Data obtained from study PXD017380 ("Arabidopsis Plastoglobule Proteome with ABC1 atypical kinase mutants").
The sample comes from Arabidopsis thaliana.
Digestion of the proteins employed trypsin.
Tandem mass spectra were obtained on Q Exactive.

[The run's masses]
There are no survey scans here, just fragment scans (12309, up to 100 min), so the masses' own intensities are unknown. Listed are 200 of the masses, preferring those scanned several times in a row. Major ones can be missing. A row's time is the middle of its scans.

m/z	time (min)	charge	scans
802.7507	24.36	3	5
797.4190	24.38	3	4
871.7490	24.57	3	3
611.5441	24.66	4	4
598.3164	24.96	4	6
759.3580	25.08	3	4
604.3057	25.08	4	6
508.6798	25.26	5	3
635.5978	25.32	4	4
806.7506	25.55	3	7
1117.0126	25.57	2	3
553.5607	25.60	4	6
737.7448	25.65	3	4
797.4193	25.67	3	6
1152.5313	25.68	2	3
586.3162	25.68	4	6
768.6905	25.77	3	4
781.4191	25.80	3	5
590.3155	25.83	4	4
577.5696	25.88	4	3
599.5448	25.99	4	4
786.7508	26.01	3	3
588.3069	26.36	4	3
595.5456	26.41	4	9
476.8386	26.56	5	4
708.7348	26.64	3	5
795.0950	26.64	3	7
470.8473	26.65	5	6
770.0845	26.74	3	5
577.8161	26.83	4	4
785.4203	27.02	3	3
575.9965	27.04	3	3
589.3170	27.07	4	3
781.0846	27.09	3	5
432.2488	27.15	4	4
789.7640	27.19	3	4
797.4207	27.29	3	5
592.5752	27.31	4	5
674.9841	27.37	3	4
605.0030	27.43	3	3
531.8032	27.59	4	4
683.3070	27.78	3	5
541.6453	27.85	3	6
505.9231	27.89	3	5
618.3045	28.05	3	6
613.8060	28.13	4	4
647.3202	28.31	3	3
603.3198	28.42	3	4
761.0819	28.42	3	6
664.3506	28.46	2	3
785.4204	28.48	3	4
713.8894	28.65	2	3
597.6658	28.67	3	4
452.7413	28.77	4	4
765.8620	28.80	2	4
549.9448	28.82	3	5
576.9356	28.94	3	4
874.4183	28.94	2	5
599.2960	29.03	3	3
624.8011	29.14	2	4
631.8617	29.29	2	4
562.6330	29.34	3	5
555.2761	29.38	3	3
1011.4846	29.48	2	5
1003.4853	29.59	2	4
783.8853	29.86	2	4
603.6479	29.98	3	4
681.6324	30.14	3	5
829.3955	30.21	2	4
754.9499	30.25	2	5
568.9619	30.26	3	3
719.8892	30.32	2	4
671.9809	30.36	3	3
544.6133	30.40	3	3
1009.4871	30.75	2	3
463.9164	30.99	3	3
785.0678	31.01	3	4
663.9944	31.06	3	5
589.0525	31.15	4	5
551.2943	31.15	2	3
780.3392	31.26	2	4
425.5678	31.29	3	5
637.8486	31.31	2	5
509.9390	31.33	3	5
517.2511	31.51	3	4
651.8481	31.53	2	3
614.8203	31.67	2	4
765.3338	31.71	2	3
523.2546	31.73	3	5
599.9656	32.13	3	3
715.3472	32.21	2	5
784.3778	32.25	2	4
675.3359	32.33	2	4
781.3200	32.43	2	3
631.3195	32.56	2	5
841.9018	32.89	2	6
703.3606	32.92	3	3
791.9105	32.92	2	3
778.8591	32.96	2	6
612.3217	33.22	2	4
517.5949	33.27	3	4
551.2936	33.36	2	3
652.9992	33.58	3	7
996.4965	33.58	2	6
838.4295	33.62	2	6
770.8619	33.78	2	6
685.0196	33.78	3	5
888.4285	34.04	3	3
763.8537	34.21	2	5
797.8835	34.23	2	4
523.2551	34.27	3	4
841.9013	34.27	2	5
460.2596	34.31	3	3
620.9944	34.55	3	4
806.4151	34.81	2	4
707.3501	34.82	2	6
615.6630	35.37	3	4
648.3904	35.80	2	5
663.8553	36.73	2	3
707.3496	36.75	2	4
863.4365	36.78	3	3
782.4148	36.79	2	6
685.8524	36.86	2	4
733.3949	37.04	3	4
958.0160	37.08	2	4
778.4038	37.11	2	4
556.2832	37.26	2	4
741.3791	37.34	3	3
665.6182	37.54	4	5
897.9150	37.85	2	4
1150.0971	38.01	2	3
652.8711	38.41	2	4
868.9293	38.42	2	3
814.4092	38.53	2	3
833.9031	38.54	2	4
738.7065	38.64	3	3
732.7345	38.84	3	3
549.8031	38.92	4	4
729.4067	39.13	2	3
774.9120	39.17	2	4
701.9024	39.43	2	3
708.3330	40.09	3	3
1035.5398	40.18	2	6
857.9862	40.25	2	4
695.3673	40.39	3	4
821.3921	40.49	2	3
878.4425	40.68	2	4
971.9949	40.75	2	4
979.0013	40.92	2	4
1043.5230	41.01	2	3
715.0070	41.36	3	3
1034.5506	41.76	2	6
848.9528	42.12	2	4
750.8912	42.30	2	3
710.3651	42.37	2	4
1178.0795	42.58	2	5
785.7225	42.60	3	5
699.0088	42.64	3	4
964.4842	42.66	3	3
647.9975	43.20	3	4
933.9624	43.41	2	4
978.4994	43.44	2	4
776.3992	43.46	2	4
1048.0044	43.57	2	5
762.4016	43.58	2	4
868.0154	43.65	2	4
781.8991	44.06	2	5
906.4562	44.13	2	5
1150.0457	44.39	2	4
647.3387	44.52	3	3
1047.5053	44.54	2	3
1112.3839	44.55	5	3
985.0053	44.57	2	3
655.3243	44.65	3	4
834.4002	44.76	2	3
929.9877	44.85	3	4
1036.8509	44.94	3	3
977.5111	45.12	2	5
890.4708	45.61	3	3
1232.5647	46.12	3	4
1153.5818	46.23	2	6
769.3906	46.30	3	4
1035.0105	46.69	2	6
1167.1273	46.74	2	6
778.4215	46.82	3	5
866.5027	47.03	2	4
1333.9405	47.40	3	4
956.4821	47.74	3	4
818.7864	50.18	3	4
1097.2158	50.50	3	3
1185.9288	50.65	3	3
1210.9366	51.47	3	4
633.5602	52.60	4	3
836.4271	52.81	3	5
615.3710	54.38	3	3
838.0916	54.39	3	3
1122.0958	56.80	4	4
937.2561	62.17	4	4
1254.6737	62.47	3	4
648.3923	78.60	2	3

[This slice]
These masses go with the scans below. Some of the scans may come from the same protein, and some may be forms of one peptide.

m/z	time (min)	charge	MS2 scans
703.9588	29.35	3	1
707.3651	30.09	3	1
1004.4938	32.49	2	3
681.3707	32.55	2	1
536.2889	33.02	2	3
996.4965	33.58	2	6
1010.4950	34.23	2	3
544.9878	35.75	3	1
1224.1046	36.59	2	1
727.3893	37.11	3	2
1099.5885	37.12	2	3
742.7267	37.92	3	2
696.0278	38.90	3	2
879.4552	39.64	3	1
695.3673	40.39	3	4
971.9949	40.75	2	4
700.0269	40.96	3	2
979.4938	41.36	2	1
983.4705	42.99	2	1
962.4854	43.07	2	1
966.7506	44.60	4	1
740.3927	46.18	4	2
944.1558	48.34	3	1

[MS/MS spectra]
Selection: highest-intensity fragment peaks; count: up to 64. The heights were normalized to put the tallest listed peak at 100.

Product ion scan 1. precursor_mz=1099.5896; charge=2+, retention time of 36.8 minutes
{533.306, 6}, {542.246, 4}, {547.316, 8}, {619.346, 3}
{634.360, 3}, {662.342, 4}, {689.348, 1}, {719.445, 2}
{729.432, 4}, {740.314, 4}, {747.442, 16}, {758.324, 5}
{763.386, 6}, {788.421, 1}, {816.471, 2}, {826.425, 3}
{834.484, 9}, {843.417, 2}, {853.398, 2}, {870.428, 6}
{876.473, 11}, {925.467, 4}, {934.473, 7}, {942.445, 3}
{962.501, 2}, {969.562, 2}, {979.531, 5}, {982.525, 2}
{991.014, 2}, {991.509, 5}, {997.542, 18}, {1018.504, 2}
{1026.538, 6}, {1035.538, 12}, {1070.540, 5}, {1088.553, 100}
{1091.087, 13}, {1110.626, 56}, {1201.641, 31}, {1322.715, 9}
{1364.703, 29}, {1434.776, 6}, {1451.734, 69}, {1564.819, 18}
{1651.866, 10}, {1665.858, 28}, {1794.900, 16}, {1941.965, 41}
Top candidate: KKFETLSYLPDLTDSELAK (prob. 99%)
From: Ribulose bisphosphate carboxylase small subunit 1A, chloroplastic (RBCS-1A, P10795)
Peak annotations: 1088.553 y10, 1451.734 y13, 1110.626 b9, 1941.965 y17, 1201.641 y11, 1364.703 y12, 1665.858 y15, 1564.819 y14, 997.542 b8, 747.442 b6, 1794.900 y16, 1091.087 precursor-NH3^2+, 1035.538 y18^2+, 876.473 y8, 1651.866 b14, 834.484 b7, 1322.715 b11, 547.316 y5, 934.473 b16^2+, 763.386 y7, 533.306 b4, 1026.538 b18^2+, 979.531 b8-H2O, 991.509 y9, 1070.540 y10-H2O, 662.342 y6, 729.432 b6-H2O, 542.246 int(PDLTD), 925.467 b16-H2O^2+, 634.360 b5, 826.425 b14^2+, 991.014 b17^2+, 719.445 a6, 816.471 b7-H2O, 962.501 y17-H2O^2+

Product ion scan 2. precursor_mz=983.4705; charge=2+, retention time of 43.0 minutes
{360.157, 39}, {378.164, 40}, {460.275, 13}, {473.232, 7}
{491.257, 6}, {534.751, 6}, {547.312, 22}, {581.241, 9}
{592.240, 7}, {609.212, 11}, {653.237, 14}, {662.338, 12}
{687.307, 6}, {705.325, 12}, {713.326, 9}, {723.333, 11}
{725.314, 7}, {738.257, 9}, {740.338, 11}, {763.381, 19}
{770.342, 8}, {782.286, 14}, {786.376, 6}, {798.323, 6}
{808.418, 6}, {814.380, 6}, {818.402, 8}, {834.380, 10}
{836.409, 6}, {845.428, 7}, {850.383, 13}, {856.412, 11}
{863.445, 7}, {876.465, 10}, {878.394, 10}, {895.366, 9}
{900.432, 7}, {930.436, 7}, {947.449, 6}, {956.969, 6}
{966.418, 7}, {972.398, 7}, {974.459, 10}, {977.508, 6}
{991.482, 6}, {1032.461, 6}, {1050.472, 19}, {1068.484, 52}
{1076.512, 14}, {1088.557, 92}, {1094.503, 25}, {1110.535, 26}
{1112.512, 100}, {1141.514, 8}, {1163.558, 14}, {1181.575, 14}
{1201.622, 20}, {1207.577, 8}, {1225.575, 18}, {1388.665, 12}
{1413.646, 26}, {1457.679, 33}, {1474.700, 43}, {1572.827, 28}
Top candidate: no confident match

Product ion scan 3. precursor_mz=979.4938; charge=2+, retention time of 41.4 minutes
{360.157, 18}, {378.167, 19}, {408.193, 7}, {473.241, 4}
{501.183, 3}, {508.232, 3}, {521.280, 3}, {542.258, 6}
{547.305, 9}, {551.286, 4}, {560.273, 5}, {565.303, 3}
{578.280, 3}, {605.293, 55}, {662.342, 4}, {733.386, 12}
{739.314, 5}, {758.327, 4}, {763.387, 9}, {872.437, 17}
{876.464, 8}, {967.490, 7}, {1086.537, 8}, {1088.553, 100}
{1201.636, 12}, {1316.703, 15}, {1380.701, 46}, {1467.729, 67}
Top candidate: none found

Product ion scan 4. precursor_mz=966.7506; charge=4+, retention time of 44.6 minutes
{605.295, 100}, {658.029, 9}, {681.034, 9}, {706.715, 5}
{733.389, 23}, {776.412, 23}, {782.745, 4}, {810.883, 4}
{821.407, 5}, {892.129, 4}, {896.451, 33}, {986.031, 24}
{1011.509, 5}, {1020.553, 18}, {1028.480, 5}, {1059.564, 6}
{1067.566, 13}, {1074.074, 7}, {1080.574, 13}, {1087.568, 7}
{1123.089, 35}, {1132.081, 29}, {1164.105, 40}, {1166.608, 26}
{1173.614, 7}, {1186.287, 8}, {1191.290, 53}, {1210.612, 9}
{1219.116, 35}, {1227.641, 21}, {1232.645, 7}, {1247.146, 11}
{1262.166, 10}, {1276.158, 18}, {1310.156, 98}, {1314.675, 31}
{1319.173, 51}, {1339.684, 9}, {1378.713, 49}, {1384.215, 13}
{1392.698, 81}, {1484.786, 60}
Top candidate: EYPNAFIRIIGFDNTRQVQC[Propionamide]ISFIAYKPPSFTG (prob. 35%)
From: Ribulose bisphosphate carboxylase small subunit 1A, chloroplastic (RBCS-1A, P10795), if the peptide is right
Peak annotations: 605.295 y6, 1310.156 b22-H2O^2+, 1392.698 b23^2+, 1191.290 y31^3+, 1319.173 b22^2+, 1123.089 b19-H2O^2+, 1219.116 b20^2+, 896.451 y8, 1314.675 y12, 1132.081 b19^2+, 733.389 y7, 1227.641 y11, 1080.574 y10, 1210.612 y11-NH3, 1087.568 b9-NH3

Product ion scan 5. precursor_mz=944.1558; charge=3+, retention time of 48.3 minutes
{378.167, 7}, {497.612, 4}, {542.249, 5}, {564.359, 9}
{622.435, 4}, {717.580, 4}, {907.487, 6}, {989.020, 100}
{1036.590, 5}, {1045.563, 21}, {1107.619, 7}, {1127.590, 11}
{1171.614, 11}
Top candidate: FETLSYLPDLTDSELAKEVDYLIR (prob. 60%)
From: Ribulose bisphosphate carboxylase small subunit 1A, chloroplastic (RBCS-1A, P10795), if the peptide is right
Peak annotations: 989.020 y17^2+, 1045.563 y18^2+, 564.359 y4, 378.167 b3, 907.487 y7, 542.249 int(PDLTD)

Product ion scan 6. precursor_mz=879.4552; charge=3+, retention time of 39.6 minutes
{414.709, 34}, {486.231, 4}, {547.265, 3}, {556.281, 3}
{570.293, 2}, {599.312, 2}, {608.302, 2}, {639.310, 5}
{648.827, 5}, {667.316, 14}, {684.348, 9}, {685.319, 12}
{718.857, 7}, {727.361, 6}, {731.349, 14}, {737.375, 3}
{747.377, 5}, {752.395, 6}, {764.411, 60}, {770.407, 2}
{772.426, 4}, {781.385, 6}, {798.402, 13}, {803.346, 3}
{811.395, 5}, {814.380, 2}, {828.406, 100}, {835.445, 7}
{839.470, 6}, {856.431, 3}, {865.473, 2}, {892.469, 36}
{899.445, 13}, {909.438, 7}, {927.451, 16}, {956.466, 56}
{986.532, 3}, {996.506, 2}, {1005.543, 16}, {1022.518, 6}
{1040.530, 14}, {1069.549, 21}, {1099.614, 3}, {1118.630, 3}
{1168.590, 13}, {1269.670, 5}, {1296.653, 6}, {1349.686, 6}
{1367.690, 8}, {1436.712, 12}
Top candidate: EAQINEIELQQASLLGAPPSPM[Oxidation]QR (prob. 99%)
From: Mitochondrial import receptor subunit TOM9-2 (TOM9-2, Q9FNC9)
Peak annotations: 828.406 y7, 764.411 y7-CH4SO, 956.466 y9, 892.469 y9-CH4SO, 414.709 y7^2+, 1069.549 y10, 927.451 b8, 731.349 y6, 1040.530 b9, 667.316 b6-H2O, 1168.590 b10, 899.445 y8, 798.402 b7, 685.319 b6, 1436.712 b13-H2O, 1367.690 b12, 835.445 y8-CH4SO, 909.438 b8-H2O, 781.385 b7-NH3, 1349.686 b12-H2O, 1022.518 b9-H2O, 1296.653 b11, 1269.670 y12, 547.265 y4, 1118.630 y11-CH4SO, 556.281 b5, 770.407 a7

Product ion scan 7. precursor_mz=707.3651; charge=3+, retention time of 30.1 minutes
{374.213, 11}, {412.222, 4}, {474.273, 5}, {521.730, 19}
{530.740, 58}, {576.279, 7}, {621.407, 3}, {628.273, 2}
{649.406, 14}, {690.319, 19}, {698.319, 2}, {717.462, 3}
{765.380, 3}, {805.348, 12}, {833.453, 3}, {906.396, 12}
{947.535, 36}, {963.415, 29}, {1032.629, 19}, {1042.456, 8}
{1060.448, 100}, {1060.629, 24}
Top candidate: KVGGPPLPSGGLPGTDNSDQAR (prob. 90%)
From: Oxygen-evolving enhancer protein 3-2, chloroplastic (PSBQ2, Q41932)
Peak annotations: 530.740 y10^2+, 947.535 b11, 963.415 y9, 1060.629 b12, 521.730 y10-H2O^2+, 1032.629 a12, 690.319 y6, 649.406 b7, 906.396 y8, 805.348 y7, 374.213 y3, 1042.456 y10-H2O, 576.279 y5, 474.273 b11^2+, 412.222 int(PSGGL), 621.407 a7

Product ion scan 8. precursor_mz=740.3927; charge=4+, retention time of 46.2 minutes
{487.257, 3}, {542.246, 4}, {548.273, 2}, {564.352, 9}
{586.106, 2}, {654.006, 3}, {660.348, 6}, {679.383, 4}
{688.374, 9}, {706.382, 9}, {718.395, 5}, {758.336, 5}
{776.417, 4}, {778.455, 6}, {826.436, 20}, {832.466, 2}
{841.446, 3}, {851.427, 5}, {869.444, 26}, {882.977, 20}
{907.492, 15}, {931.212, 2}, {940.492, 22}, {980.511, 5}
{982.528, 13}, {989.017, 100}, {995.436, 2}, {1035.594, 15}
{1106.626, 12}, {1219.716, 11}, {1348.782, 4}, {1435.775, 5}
Top candidate: KFETLSYLPDLTDSELAKEVDYLIR (prob. 99%)
From: Ribulose bisphosphate carboxylase small subunit 1A, chloroplastic (RBCS-1A, P10795)
Peak annotations: 989.017 y17^2+, 869.444 b7, 940.492 y16^2+, 882.977 y15^2+, 826.436 y14^2+, 907.492 y7, 1035.594 y8, 982.528 b8, 1106.626 y9, 1219.716 y10, 706.382 b6, 688.374 b6-H2O, 564.352 y4, 778.455 y6, 1435.775 y12, 851.427 b7-H2O, 980.511 y17-NH3^2+, 718.395 y12^2+, 679.383 y5, 542.246 int(PDLTD), 841.446 a7

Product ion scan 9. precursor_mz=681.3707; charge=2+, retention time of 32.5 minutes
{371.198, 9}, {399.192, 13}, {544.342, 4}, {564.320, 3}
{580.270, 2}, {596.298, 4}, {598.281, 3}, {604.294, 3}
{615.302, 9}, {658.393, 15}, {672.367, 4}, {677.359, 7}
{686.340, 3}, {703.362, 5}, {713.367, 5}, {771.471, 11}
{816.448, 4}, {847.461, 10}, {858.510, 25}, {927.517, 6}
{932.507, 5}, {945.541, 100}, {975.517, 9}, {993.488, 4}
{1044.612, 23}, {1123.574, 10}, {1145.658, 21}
Top candidate: SETVSSLNNVLAK (prob. 99%)
From: Oxygen-evolving enhancer protein 3-2, chloroplastic (PSBQ2, Q41932)
Peak annotations: 945.541 y9, 858.510 y8, 1044.612 y10, 1145.658 y11, 658.393 y6, 399.192 b4-H2O, 771.471 y7, 927.517 y9-H2O, 672.367 precursor-H2O^2+, 544.342 y5, 564.320 y11-H2O^2+, 686.340 b7-H2O

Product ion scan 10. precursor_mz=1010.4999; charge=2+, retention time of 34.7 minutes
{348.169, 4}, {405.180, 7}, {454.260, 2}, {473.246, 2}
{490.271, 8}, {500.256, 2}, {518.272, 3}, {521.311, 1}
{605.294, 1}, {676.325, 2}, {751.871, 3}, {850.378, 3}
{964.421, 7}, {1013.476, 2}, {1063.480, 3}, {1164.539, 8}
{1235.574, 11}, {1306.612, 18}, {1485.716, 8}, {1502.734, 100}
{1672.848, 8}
Top candidate: M[Oxidation]SLGLPVAATVNC[Propionamide]ADNTGAK (prob. 90%)
From: Large ribosomal subunit protein uL14x/uL14z/uL14y (RPL23A, P49690)
Peak annotations: 1502.734 y15, 1306.612 y13, 1235.574 y12, 490.271 y5, 1164.539 y11, 1485.716 y15-NH3, 1672.848 y17, 964.421 y9, 405.180 b4, 1063.480 y10, 751.871 y15^2+, 518.272 b5, 850.378 y8, 500.256 b5-H2O, 676.325 y7, 605.294 y6

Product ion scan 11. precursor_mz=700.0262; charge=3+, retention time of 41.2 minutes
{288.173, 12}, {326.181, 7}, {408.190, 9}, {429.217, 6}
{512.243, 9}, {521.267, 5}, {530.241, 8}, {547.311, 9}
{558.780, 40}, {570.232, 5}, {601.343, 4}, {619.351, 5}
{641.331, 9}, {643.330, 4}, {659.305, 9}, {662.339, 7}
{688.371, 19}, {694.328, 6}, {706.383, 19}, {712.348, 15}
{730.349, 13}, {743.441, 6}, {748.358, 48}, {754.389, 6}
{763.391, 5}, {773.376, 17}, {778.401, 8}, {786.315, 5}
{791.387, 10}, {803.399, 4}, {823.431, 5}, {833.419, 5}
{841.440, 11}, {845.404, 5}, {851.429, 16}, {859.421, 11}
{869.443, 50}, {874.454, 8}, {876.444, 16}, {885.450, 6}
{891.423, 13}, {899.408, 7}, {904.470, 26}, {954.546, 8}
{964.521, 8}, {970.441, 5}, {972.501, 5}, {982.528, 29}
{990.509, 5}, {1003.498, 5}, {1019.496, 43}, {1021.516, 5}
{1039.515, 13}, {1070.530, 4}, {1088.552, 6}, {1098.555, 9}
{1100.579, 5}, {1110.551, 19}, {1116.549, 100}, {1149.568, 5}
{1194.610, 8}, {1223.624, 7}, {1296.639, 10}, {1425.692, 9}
Compared with scan 8, the neutral mass is about 860.48 Da lighter. Shared peaks include that scan's b6, b7 and b8. Shifted by that mass, divided by the ion's charge: scan 8's y17^2+ to 558.780 (y10^2+ here).
Top candidate: KFETLSYLPDLT[Formyl]DSELAK (prob. 90%)
From: Ribulose bisphosphate carboxylase small subunit 1A, chloroplastic (RBCS-1A, P10795)
Peak annotations: 1116.549 y10, 869.443 b7, 1019.496 y9, 558.780 y10^2+, 982.528 b8, 904.470 y8, 706.383 b6, 688.371 b6-H2O, 773.376 y7-H2O, 851.429 b7-H2O, 791.387 y7, 547.311 y5, 964.521 b8-H2O, 1194.610 b10, 662.339 y6, 619.351 b5, 601.343 b5-H2O

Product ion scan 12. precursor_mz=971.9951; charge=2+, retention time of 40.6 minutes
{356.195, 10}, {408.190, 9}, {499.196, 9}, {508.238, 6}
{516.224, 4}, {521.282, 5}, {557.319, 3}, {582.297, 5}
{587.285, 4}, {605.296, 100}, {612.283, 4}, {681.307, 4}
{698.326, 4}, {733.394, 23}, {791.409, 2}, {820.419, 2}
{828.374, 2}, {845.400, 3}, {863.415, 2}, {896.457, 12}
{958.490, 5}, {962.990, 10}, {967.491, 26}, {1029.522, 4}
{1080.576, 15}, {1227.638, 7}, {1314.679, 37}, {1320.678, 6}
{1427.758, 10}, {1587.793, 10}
Top candidate: QVQC[Carbamidomethyl]ISFIAYKPPSFTG (prob. 99%)
From: Ribulose bisphosphate carboxylase small subunit 1A, chloroplastic (RBCS-1A, P10795)
Peak annotations: 605.296 y6, 1314.679 y12, 967.491 y9, 733.394 y7, 1080.576 y10, 896.457 y8, 962.990 precursor-H2O^2+, 356.195 b3, 1587.793 y14, 1427.758 y13, 499.196 b4-NH3, 1227.638 y11, 508.238 y5, 1320.678 b11-H2O, 958.490 b8-H2O, 587.285 y6-H2O, 516.224 b4, 698.326 b6-H2O, 1029.522 b9-H2O, 612.283 b5-NH3, 845.400 b7-H2O, 863.415 b7

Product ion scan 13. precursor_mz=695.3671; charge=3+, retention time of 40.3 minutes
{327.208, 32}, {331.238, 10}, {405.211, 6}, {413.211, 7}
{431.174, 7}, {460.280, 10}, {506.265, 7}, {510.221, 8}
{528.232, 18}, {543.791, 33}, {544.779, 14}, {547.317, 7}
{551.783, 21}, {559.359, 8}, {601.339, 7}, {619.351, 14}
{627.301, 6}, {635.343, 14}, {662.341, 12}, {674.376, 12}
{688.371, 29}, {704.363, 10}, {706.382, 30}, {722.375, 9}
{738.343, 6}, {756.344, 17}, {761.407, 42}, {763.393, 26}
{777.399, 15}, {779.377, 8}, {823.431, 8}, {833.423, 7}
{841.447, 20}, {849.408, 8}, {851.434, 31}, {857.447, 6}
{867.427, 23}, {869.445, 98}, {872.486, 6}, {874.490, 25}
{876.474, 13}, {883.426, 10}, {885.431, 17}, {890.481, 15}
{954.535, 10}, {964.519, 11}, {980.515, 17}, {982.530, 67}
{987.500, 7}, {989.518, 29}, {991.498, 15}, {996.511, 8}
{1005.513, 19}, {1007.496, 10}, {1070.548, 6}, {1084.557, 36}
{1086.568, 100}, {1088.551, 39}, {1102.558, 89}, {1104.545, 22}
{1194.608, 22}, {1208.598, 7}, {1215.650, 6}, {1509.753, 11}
Top candidate: unknown

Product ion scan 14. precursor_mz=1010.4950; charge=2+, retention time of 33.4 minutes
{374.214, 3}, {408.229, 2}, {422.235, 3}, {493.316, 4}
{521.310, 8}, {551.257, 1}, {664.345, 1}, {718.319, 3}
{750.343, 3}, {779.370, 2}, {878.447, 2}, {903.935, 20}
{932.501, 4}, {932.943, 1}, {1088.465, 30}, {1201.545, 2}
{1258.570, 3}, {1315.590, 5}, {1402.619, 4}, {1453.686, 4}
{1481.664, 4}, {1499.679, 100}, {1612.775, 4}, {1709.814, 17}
Top candidate: VGGPPLPSGGLPGTDNS[Formyl]DQAR (prob. 80%)
From: Oxygen-evolving enhancer protein 3-2, chloroplastic (PSBQ2, Q41932), if the peptide is right
Peak annotations: 1499.679 y15, 1088.465 y10, 903.935 y18^2+, 1709.814 y17, 521.310 b6, 1315.590 y13, 1481.664 y15-H2O, 1612.775 y16, 493.316 a6, 1402.619 y14, 718.319 y6, 750.343 y15^2+, 1258.570 y12, 374.214 y3, 408.229 b5, 1201.545 y11

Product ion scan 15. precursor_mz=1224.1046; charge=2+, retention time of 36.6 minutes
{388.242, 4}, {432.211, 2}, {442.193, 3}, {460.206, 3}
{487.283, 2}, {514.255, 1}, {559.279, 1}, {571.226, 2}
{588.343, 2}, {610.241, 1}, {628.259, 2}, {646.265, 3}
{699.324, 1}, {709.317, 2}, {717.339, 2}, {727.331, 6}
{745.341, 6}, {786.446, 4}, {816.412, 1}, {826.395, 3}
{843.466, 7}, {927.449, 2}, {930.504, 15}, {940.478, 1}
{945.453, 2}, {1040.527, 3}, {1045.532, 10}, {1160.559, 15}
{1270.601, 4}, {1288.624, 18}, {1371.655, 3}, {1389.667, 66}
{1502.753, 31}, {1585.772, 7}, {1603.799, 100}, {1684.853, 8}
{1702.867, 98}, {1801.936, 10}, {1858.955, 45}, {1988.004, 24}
Top candidate: GTSDVEGVVTLTQDDSGPTTVNVR (prob. 99%)
From: Superoxide dismutase [Cu-Zn] 2, chloroplastic (CSD2, O78310)
Peak annotations: 1603.799 y15, 1702.867 y16, 1389.667 y13, 1858.955 y18, 1502.753 y14, 1988.004 y19, 1288.624 y12, 930.504 y9, 1160.559 y11, 1801.936 y17, 1045.532 y10, 1684.853 y16-H2O, 1585.772 y15-H2O, 843.466 y8, 745.341 b8, 727.331 b8-H2O, 786.446 y7, 826.395 b9-H2O, 1371.655 y13-H2O, 442.193 b5-H2O, 1040.527 b11-H2O, 460.206 b5, 646.265 b7, 628.259 b7-H2O, 945.453 b10, 717.339 a8, 927.449 b10-H2O, 588.343 y5, 432.211 a5

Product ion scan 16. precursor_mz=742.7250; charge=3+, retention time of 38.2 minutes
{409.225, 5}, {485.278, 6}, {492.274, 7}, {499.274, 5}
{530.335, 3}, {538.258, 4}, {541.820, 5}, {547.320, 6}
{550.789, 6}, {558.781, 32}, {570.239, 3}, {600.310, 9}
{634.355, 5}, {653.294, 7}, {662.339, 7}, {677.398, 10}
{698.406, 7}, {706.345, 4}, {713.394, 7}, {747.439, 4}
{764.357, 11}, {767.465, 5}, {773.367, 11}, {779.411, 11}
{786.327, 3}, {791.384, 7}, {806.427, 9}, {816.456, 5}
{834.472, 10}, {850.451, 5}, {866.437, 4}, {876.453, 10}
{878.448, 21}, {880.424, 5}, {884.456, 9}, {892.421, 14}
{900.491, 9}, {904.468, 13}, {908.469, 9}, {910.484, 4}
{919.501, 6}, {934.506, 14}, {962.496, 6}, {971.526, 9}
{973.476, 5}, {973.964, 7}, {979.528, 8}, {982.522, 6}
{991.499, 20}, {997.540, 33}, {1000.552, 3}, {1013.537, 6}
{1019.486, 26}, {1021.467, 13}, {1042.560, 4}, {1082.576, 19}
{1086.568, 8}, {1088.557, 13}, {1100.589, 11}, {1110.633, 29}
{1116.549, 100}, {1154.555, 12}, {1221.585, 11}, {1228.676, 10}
Compared with scan 1, the neutral mass is about 27.99 Da heavier. Shared peaks include scan 1's b5, b6, b7, b8, b9, y5 and y6. Shifted by that mass: scan 1's y7 to 791.384, y8 to 904.468, y9 to 1019.486, y10 to 1116.549.
Top candidate: KKFETLSYLPDLT[Formyl]DSELAK (prob. 90%)
From: Ribulose bisphosphate carboxylase small subunit 1A, chloroplastic (RBCS-1A, P10795)
Peak annotations: 1116.549 y10, 997.540 b8, 558.781 y10^2+, 1110.633 b9, 1019.486 y9, 904.468 y8, 773.367 y7-H2O, 834.472 b7, 979.528 b8-H2O, 662.339 y6, 791.384 y7, 547.320 y5, 816.456 b7-H2O, 409.225 b7-NH3^2+, 634.355 b5, 499.274 b8^2+, 747.439 b6

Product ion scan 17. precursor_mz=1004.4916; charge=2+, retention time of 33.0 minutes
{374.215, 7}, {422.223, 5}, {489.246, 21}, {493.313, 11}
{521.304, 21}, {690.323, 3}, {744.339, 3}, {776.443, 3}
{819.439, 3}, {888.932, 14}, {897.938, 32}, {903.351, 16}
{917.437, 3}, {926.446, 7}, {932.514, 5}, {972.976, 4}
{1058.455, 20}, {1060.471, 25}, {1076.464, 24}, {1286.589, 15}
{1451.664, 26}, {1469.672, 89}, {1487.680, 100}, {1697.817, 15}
Top candidate: VGGPPLPSGGLP[Oxidation]GTDNSDQAR (prob. 35%)
From: Oxygen-evolving enhancer protein 3-2, chloroplastic (PSBQ2, Q41932), if the peptide is right
Peak annotations: 1487.680 y15, 1469.672 y15-H2O, 897.938 y18^2+, 1076.464 y10, 521.304 b6, 489.246 y4, 1058.455 y10-H2O, 1697.817 y17, 888.932 y18-H2O^2+, 493.313 a6, 374.215 y3, 926.446 y19^2+, 932.514 b11, 690.323 y6, 744.339 y15^2+, 819.439 b10, 917.437 y19-H2O^2+

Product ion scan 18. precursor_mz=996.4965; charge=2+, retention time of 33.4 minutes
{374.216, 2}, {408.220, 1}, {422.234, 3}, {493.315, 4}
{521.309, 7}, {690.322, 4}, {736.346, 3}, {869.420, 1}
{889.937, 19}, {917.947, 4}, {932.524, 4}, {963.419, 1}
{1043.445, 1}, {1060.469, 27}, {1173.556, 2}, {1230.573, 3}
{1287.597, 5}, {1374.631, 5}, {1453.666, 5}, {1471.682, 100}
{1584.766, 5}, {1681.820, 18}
Relative to scan 7, this peptide measures about 128.10 Da lighter. Shared peaks include scan 7's y3, y6 and y9. Shifted by that mass: scan 7's b7 to 521.309 (b6 here), b12 to 932.524 (b11 here).
Top candidate: VGGPPLPSGGLPGTDNSDQAR (prob. 99%)
From: Oxygen-evolving enhancer protein 3-2, chloroplastic (PSBQ2, Q41932)
Peak annotations: 1471.682 y15, 1060.469 y10, 889.937 y18^2+, 1681.820 y17, 521.309 b6, 1453.666 y15-H2O, 1287.597 y13, 1584.766 y16, 1374.631 y14, 493.315 a6, 690.322 y6, 932.524 b11, 736.346 y15^2+, 1230.573 y12, 374.216 y3, 1173.556 y11, 1043.445 y10-NH3, 963.419 y9

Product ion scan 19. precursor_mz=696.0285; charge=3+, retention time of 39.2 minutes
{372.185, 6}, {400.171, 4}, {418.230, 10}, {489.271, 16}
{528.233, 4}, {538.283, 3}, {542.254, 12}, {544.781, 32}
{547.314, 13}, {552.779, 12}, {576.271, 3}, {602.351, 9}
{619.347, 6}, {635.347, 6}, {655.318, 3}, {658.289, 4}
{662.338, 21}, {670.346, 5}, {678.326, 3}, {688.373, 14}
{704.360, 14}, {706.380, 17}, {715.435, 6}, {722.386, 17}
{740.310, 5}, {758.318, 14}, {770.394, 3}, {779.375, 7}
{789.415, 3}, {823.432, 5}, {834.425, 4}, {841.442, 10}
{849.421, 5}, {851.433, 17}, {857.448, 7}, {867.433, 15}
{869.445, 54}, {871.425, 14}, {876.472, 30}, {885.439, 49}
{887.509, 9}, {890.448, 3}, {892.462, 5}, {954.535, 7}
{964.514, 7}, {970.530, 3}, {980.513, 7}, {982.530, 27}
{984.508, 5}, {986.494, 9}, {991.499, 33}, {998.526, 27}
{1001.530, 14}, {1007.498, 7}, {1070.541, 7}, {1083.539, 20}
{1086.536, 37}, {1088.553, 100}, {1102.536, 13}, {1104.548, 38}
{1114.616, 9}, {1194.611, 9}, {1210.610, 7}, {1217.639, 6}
Relative to scan 11, this peptide measures about 11.99 Da lighter. Shared peaks include scan 11's b5, b6, b7, b8, y5 and y6. Moved by the same mass, divided by the ion's charge: scan 11's y10 to 1104.548, y10^2+ to 552.779.
Top candidate: KFETLSYLP[Oxidation]DLTDSELAK (prob. 60%)
From: Ribulose bisphosphate carboxylase small subunit 1A, chloroplastic (RBCS-1A, P10795), if the peptide is right
Peak annotations: 869.445 b7, 1104.548 y10, 1086.536 y10-H2O, 991.499 y9, 876.472 y8, 982.530 b8, 662.338 y6, 706.380 b6, 851.433 b7-H2O, 688.373 b6-H2O, 704.360 b12-NH3^2+, 547.314 y5, 552.779 y10^2+, 841.442 y15^2+, 954.535 a8, 964.514 b8-H2O, 1210.610 b10, 1217.639 y11, 619.347 b5, 770.394 b13^2+

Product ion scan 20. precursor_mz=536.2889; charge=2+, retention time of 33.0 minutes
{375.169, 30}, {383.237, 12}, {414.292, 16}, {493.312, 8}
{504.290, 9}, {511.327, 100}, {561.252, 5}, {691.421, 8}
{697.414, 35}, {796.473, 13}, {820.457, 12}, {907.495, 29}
Top candidate: M[Oxidation]QVWPPIGK (prob. 80%)
From: Ribulose bisphosphate carboxylase small subunit 1A, chloroplastic (RBCS-1A, P10795), if the peptide is right
Peak annotations: 511.327 y5, 697.414 y6, 375.169 b3, 907.495 y8-NH3, 796.473 y7, 504.290 precursor-CH4SO^2+, 561.252 b4

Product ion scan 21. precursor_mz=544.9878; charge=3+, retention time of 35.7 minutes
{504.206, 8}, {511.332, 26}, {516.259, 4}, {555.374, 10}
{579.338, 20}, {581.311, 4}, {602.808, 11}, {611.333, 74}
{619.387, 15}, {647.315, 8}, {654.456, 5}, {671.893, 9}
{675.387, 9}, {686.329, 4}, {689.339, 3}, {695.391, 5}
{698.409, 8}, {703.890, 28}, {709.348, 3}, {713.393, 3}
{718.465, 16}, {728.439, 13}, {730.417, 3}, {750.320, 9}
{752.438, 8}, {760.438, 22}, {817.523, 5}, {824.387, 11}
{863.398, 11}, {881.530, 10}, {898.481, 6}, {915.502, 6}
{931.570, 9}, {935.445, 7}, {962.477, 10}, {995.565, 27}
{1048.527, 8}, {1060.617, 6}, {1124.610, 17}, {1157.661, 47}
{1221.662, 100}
Top candidate: IIGKPENYVM[Oxidation]IVLK (prob. 99%)
From: hypothetical protein (AT9943_LOCUS18056, A0A7G2F4B9)
Peak annotations: 1221.662 y10, 611.333 y10^2+, 1157.661 y10-CH4SO, 703.890 y12^2+, 995.565 y8, 760.438 y13^2+, 579.338 y10-CH4SO^2+, 1124.610 y9, 718.465 y6, 619.387 y5, 728.439 y13-CH4SO^2+, 602.808 y10-NH3^2+, 881.530 y7, 671.893 y12-CH4SO^2+, 931.570 y8-CH4SO, 750.320 int(PENYVM[Oxidation]), 675.387 y11^2+, 752.438 b7, 915.502 b8, 1060.617 y9-CH4SO, 898.481 b8-NH3, 817.523 y7-CH4SO, 695.391 y12-NH3^2+, 654.456 y6-CH4SO, 581.311 b10^2+

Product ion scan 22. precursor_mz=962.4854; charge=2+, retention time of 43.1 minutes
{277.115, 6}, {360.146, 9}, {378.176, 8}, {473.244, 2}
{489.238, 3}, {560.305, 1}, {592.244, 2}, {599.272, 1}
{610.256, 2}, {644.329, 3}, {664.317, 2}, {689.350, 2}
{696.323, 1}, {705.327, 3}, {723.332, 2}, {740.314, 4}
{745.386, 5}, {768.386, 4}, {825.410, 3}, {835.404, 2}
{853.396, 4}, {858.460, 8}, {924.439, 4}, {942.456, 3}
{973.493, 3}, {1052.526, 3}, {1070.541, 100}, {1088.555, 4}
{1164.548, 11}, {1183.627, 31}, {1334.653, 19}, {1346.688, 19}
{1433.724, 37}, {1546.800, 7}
Top candidate: FETLSYLPDLTD[Dehydrated]SELAK (prob. 50%); alternatively FETLSYLPDLTDS[Dehydrated]ELAK (prob. 15%); alternatively FETLSYLPDLTDSE[Dehydrated]LAK (prob. 15%)
Too few site-determining ions to place the modification firmly.
From: Ribulose bisphosphate carboxylase small subunit 1A, chloroplastic (RBCS-1A, P10795)
Peak annotations, taking the likeliest candidate: 1070.541 y10, 1433.724 y13, 1183.627 y11, 1346.688 y12, 858.460 y8, 1546.800 y14, 745.386 y7, 973.493 y9, 489.238 int(YLPD), 1052.526 y10-H2O, 644.329 y6, 723.332 b6-H2O, 473.244 b4-H2O

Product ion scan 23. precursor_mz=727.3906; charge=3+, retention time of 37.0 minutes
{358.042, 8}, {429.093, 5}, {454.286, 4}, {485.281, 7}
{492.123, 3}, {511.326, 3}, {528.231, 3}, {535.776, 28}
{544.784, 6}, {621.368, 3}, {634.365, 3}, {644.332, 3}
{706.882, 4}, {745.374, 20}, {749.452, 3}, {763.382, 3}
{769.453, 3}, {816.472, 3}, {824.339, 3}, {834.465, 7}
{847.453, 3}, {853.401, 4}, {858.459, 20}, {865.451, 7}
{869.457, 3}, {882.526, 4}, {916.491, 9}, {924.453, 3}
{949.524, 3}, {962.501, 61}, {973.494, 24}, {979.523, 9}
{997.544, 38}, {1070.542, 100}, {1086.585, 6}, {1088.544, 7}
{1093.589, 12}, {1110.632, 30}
Top candidate: unidentified

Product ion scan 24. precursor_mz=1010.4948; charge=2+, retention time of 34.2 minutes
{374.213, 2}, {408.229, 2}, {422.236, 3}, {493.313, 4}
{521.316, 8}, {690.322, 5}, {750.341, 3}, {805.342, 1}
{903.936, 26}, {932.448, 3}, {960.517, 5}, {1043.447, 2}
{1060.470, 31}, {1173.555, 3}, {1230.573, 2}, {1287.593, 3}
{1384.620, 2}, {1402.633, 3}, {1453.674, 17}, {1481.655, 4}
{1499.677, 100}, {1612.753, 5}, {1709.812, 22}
Relative to scan 18, this peptide measures about 28.00 Da heavier. The peaks in common include that scan's b6, y3, y6, y10, y11, y12 and y13. Shifted by that mass, divided by the ion's charge: that scan's b11 to 960.517, y14 to 1402.633, y15 to 1499.677, y15^2+ to 750.341, y16 to 1612.753.
Top candidate: VGGPPLPS[Formyl]GGLPGTDNSDQAR (prob. 90%)
From: Oxygen-evolving enhancer protein 3-2, chloroplastic (PSBQ2, Q41932)
Peak annotations: 1499.677 y15, 1060.470 y10, 903.936 y18^2+, 1709.812 y17, 521.316 b6, 1612.753 y16, 690.322 y6, 960.517 b11, 493.313 a6, 1481.655 y15-H2O, 932.448 y19^2+, 1287.593 y13, 1402.633 y14, 750.341 y15^2+, 1173.555 y11, 374.213 y3, 1230.573 y12, 408.229 b5, 1384.620 y14-H2O, 1043.447 y10-NH3, 805.342 y7

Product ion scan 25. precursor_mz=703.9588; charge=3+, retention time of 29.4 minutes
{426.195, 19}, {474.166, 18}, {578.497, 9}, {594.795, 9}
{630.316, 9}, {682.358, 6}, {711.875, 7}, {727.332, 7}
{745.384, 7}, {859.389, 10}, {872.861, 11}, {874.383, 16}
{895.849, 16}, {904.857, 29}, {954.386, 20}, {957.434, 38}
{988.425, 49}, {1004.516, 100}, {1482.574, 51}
Top candidate: KKDEEEDNW[Dioxidation]EM[Oxidation]PGGDVPS (prob. 35%); alternatively KKDEEEDNW[Dioxidation]EMP[Oxidation]GGDVPS (prob. 5%)
Too few site-determining ions to place the modification firmly.
From: hypothetical protein (AT9943_LOCUS12176, A0A7G2ENT5), if the peptide is right
Peak annotations, taking the likeliest candidate: 1482.574 b11, 988.425 b8, 904.857 b15^2+, 954.386 b16^2+, 895.849 b15-H2O^2+, 874.383 b7, 630.316 b5

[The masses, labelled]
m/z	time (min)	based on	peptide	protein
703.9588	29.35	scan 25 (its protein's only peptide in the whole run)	KKDEEEDNW[Dioxidation]EM[Oxidation]PGGDVPS (only a guess)	hypothetical protein (A0A7G2ENT5), if the peptide is right (rests on one peptide)
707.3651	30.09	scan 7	KVGGPPLPSGGLPGTDNSDQAR	PSBQ2
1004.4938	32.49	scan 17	VGGPPLPSGGLP[Oxidation]GTDNSDQAR (only a guess)	PSBQ2, if the peptide is right
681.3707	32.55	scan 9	SETVSSLNNVLAK	PSBQ2
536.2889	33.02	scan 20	M[Oxidation]QVWPPIGK (uncertain)	RBCS-1A, if the peptide is right
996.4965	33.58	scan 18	VGGPPLPSGGLPGTDNSDQAR	PSBQ2
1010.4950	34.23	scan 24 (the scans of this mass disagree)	VGGPPLPS[Formyl]GGLPGTDNSDQAR	PSBQ2
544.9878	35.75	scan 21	IIGKPENYVM[Oxidation]IVLK	hypothetical protein (A0A7G2F4B9)
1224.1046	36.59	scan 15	GTSDVEGVVTLTQDDSGPTTVNVR	CSD2
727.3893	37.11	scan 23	unlabelled	-
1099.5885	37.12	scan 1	KKFETLSYLPDLTDSELAK	RBCS-1A
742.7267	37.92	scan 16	KKFETLSYLPDLT[Formyl]DSELAK	RBCS-1A
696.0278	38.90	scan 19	KFETLSYLP[Oxidation]DLTDSELAK (uncertain)	RBCS-1A, if the peptide is right
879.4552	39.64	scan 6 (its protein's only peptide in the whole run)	EAQINEIELQQASLLGAPPSPM[Oxidation]QR	TOM9-2 (rests on one peptide)
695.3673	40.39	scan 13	unlabelled	-
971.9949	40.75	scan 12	QVQC[Carbamidomethyl]ISFIAYKPPSFTG	RBCS-1A
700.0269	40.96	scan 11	KFETLSYLPDLT[Formyl]DSELAK	RBCS-1A
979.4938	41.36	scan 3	unlabelled	-
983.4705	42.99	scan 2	unlabelled	-
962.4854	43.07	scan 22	FETLSYLPDLTD[Dehydrated]SELAK (site uncertain)	RBCS-1A
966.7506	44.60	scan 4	EYPNAFIRIIGFDNTRQVQC[Propionamide]ISFIAYKPPSFTG (only a guess)	RBCS-1A, if the peptide is right
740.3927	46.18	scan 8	KFETLSYLPDLTDSELAKEVDYLIR	RBCS-1A
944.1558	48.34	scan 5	FETLSYLPDLTDSELAKEVDYLIR (uncertain)	RBCS-1A, if the peptide is right

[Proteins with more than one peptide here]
- Scans 1, 8, 11, 12, 16 and 22: 5 peptides of Ribulose bisphosphate carboxylase small subunit 1A, chloroplastic (RBCS-1A, P10795). These scans cover residues 65-90 and 164-180 of its 180 residues. Scans 4, 5, 19 and 20 may belong here too.
- Scans 7, 9, 18 and 24: 3 peptides of Oxygen-evolving enhancer protein 3-2, chloroplastic (PSBQ2, Q41932). These scans cover residues 88-109 and 216-228 of its 230 residues. Scans 14 and 17 may belong here too.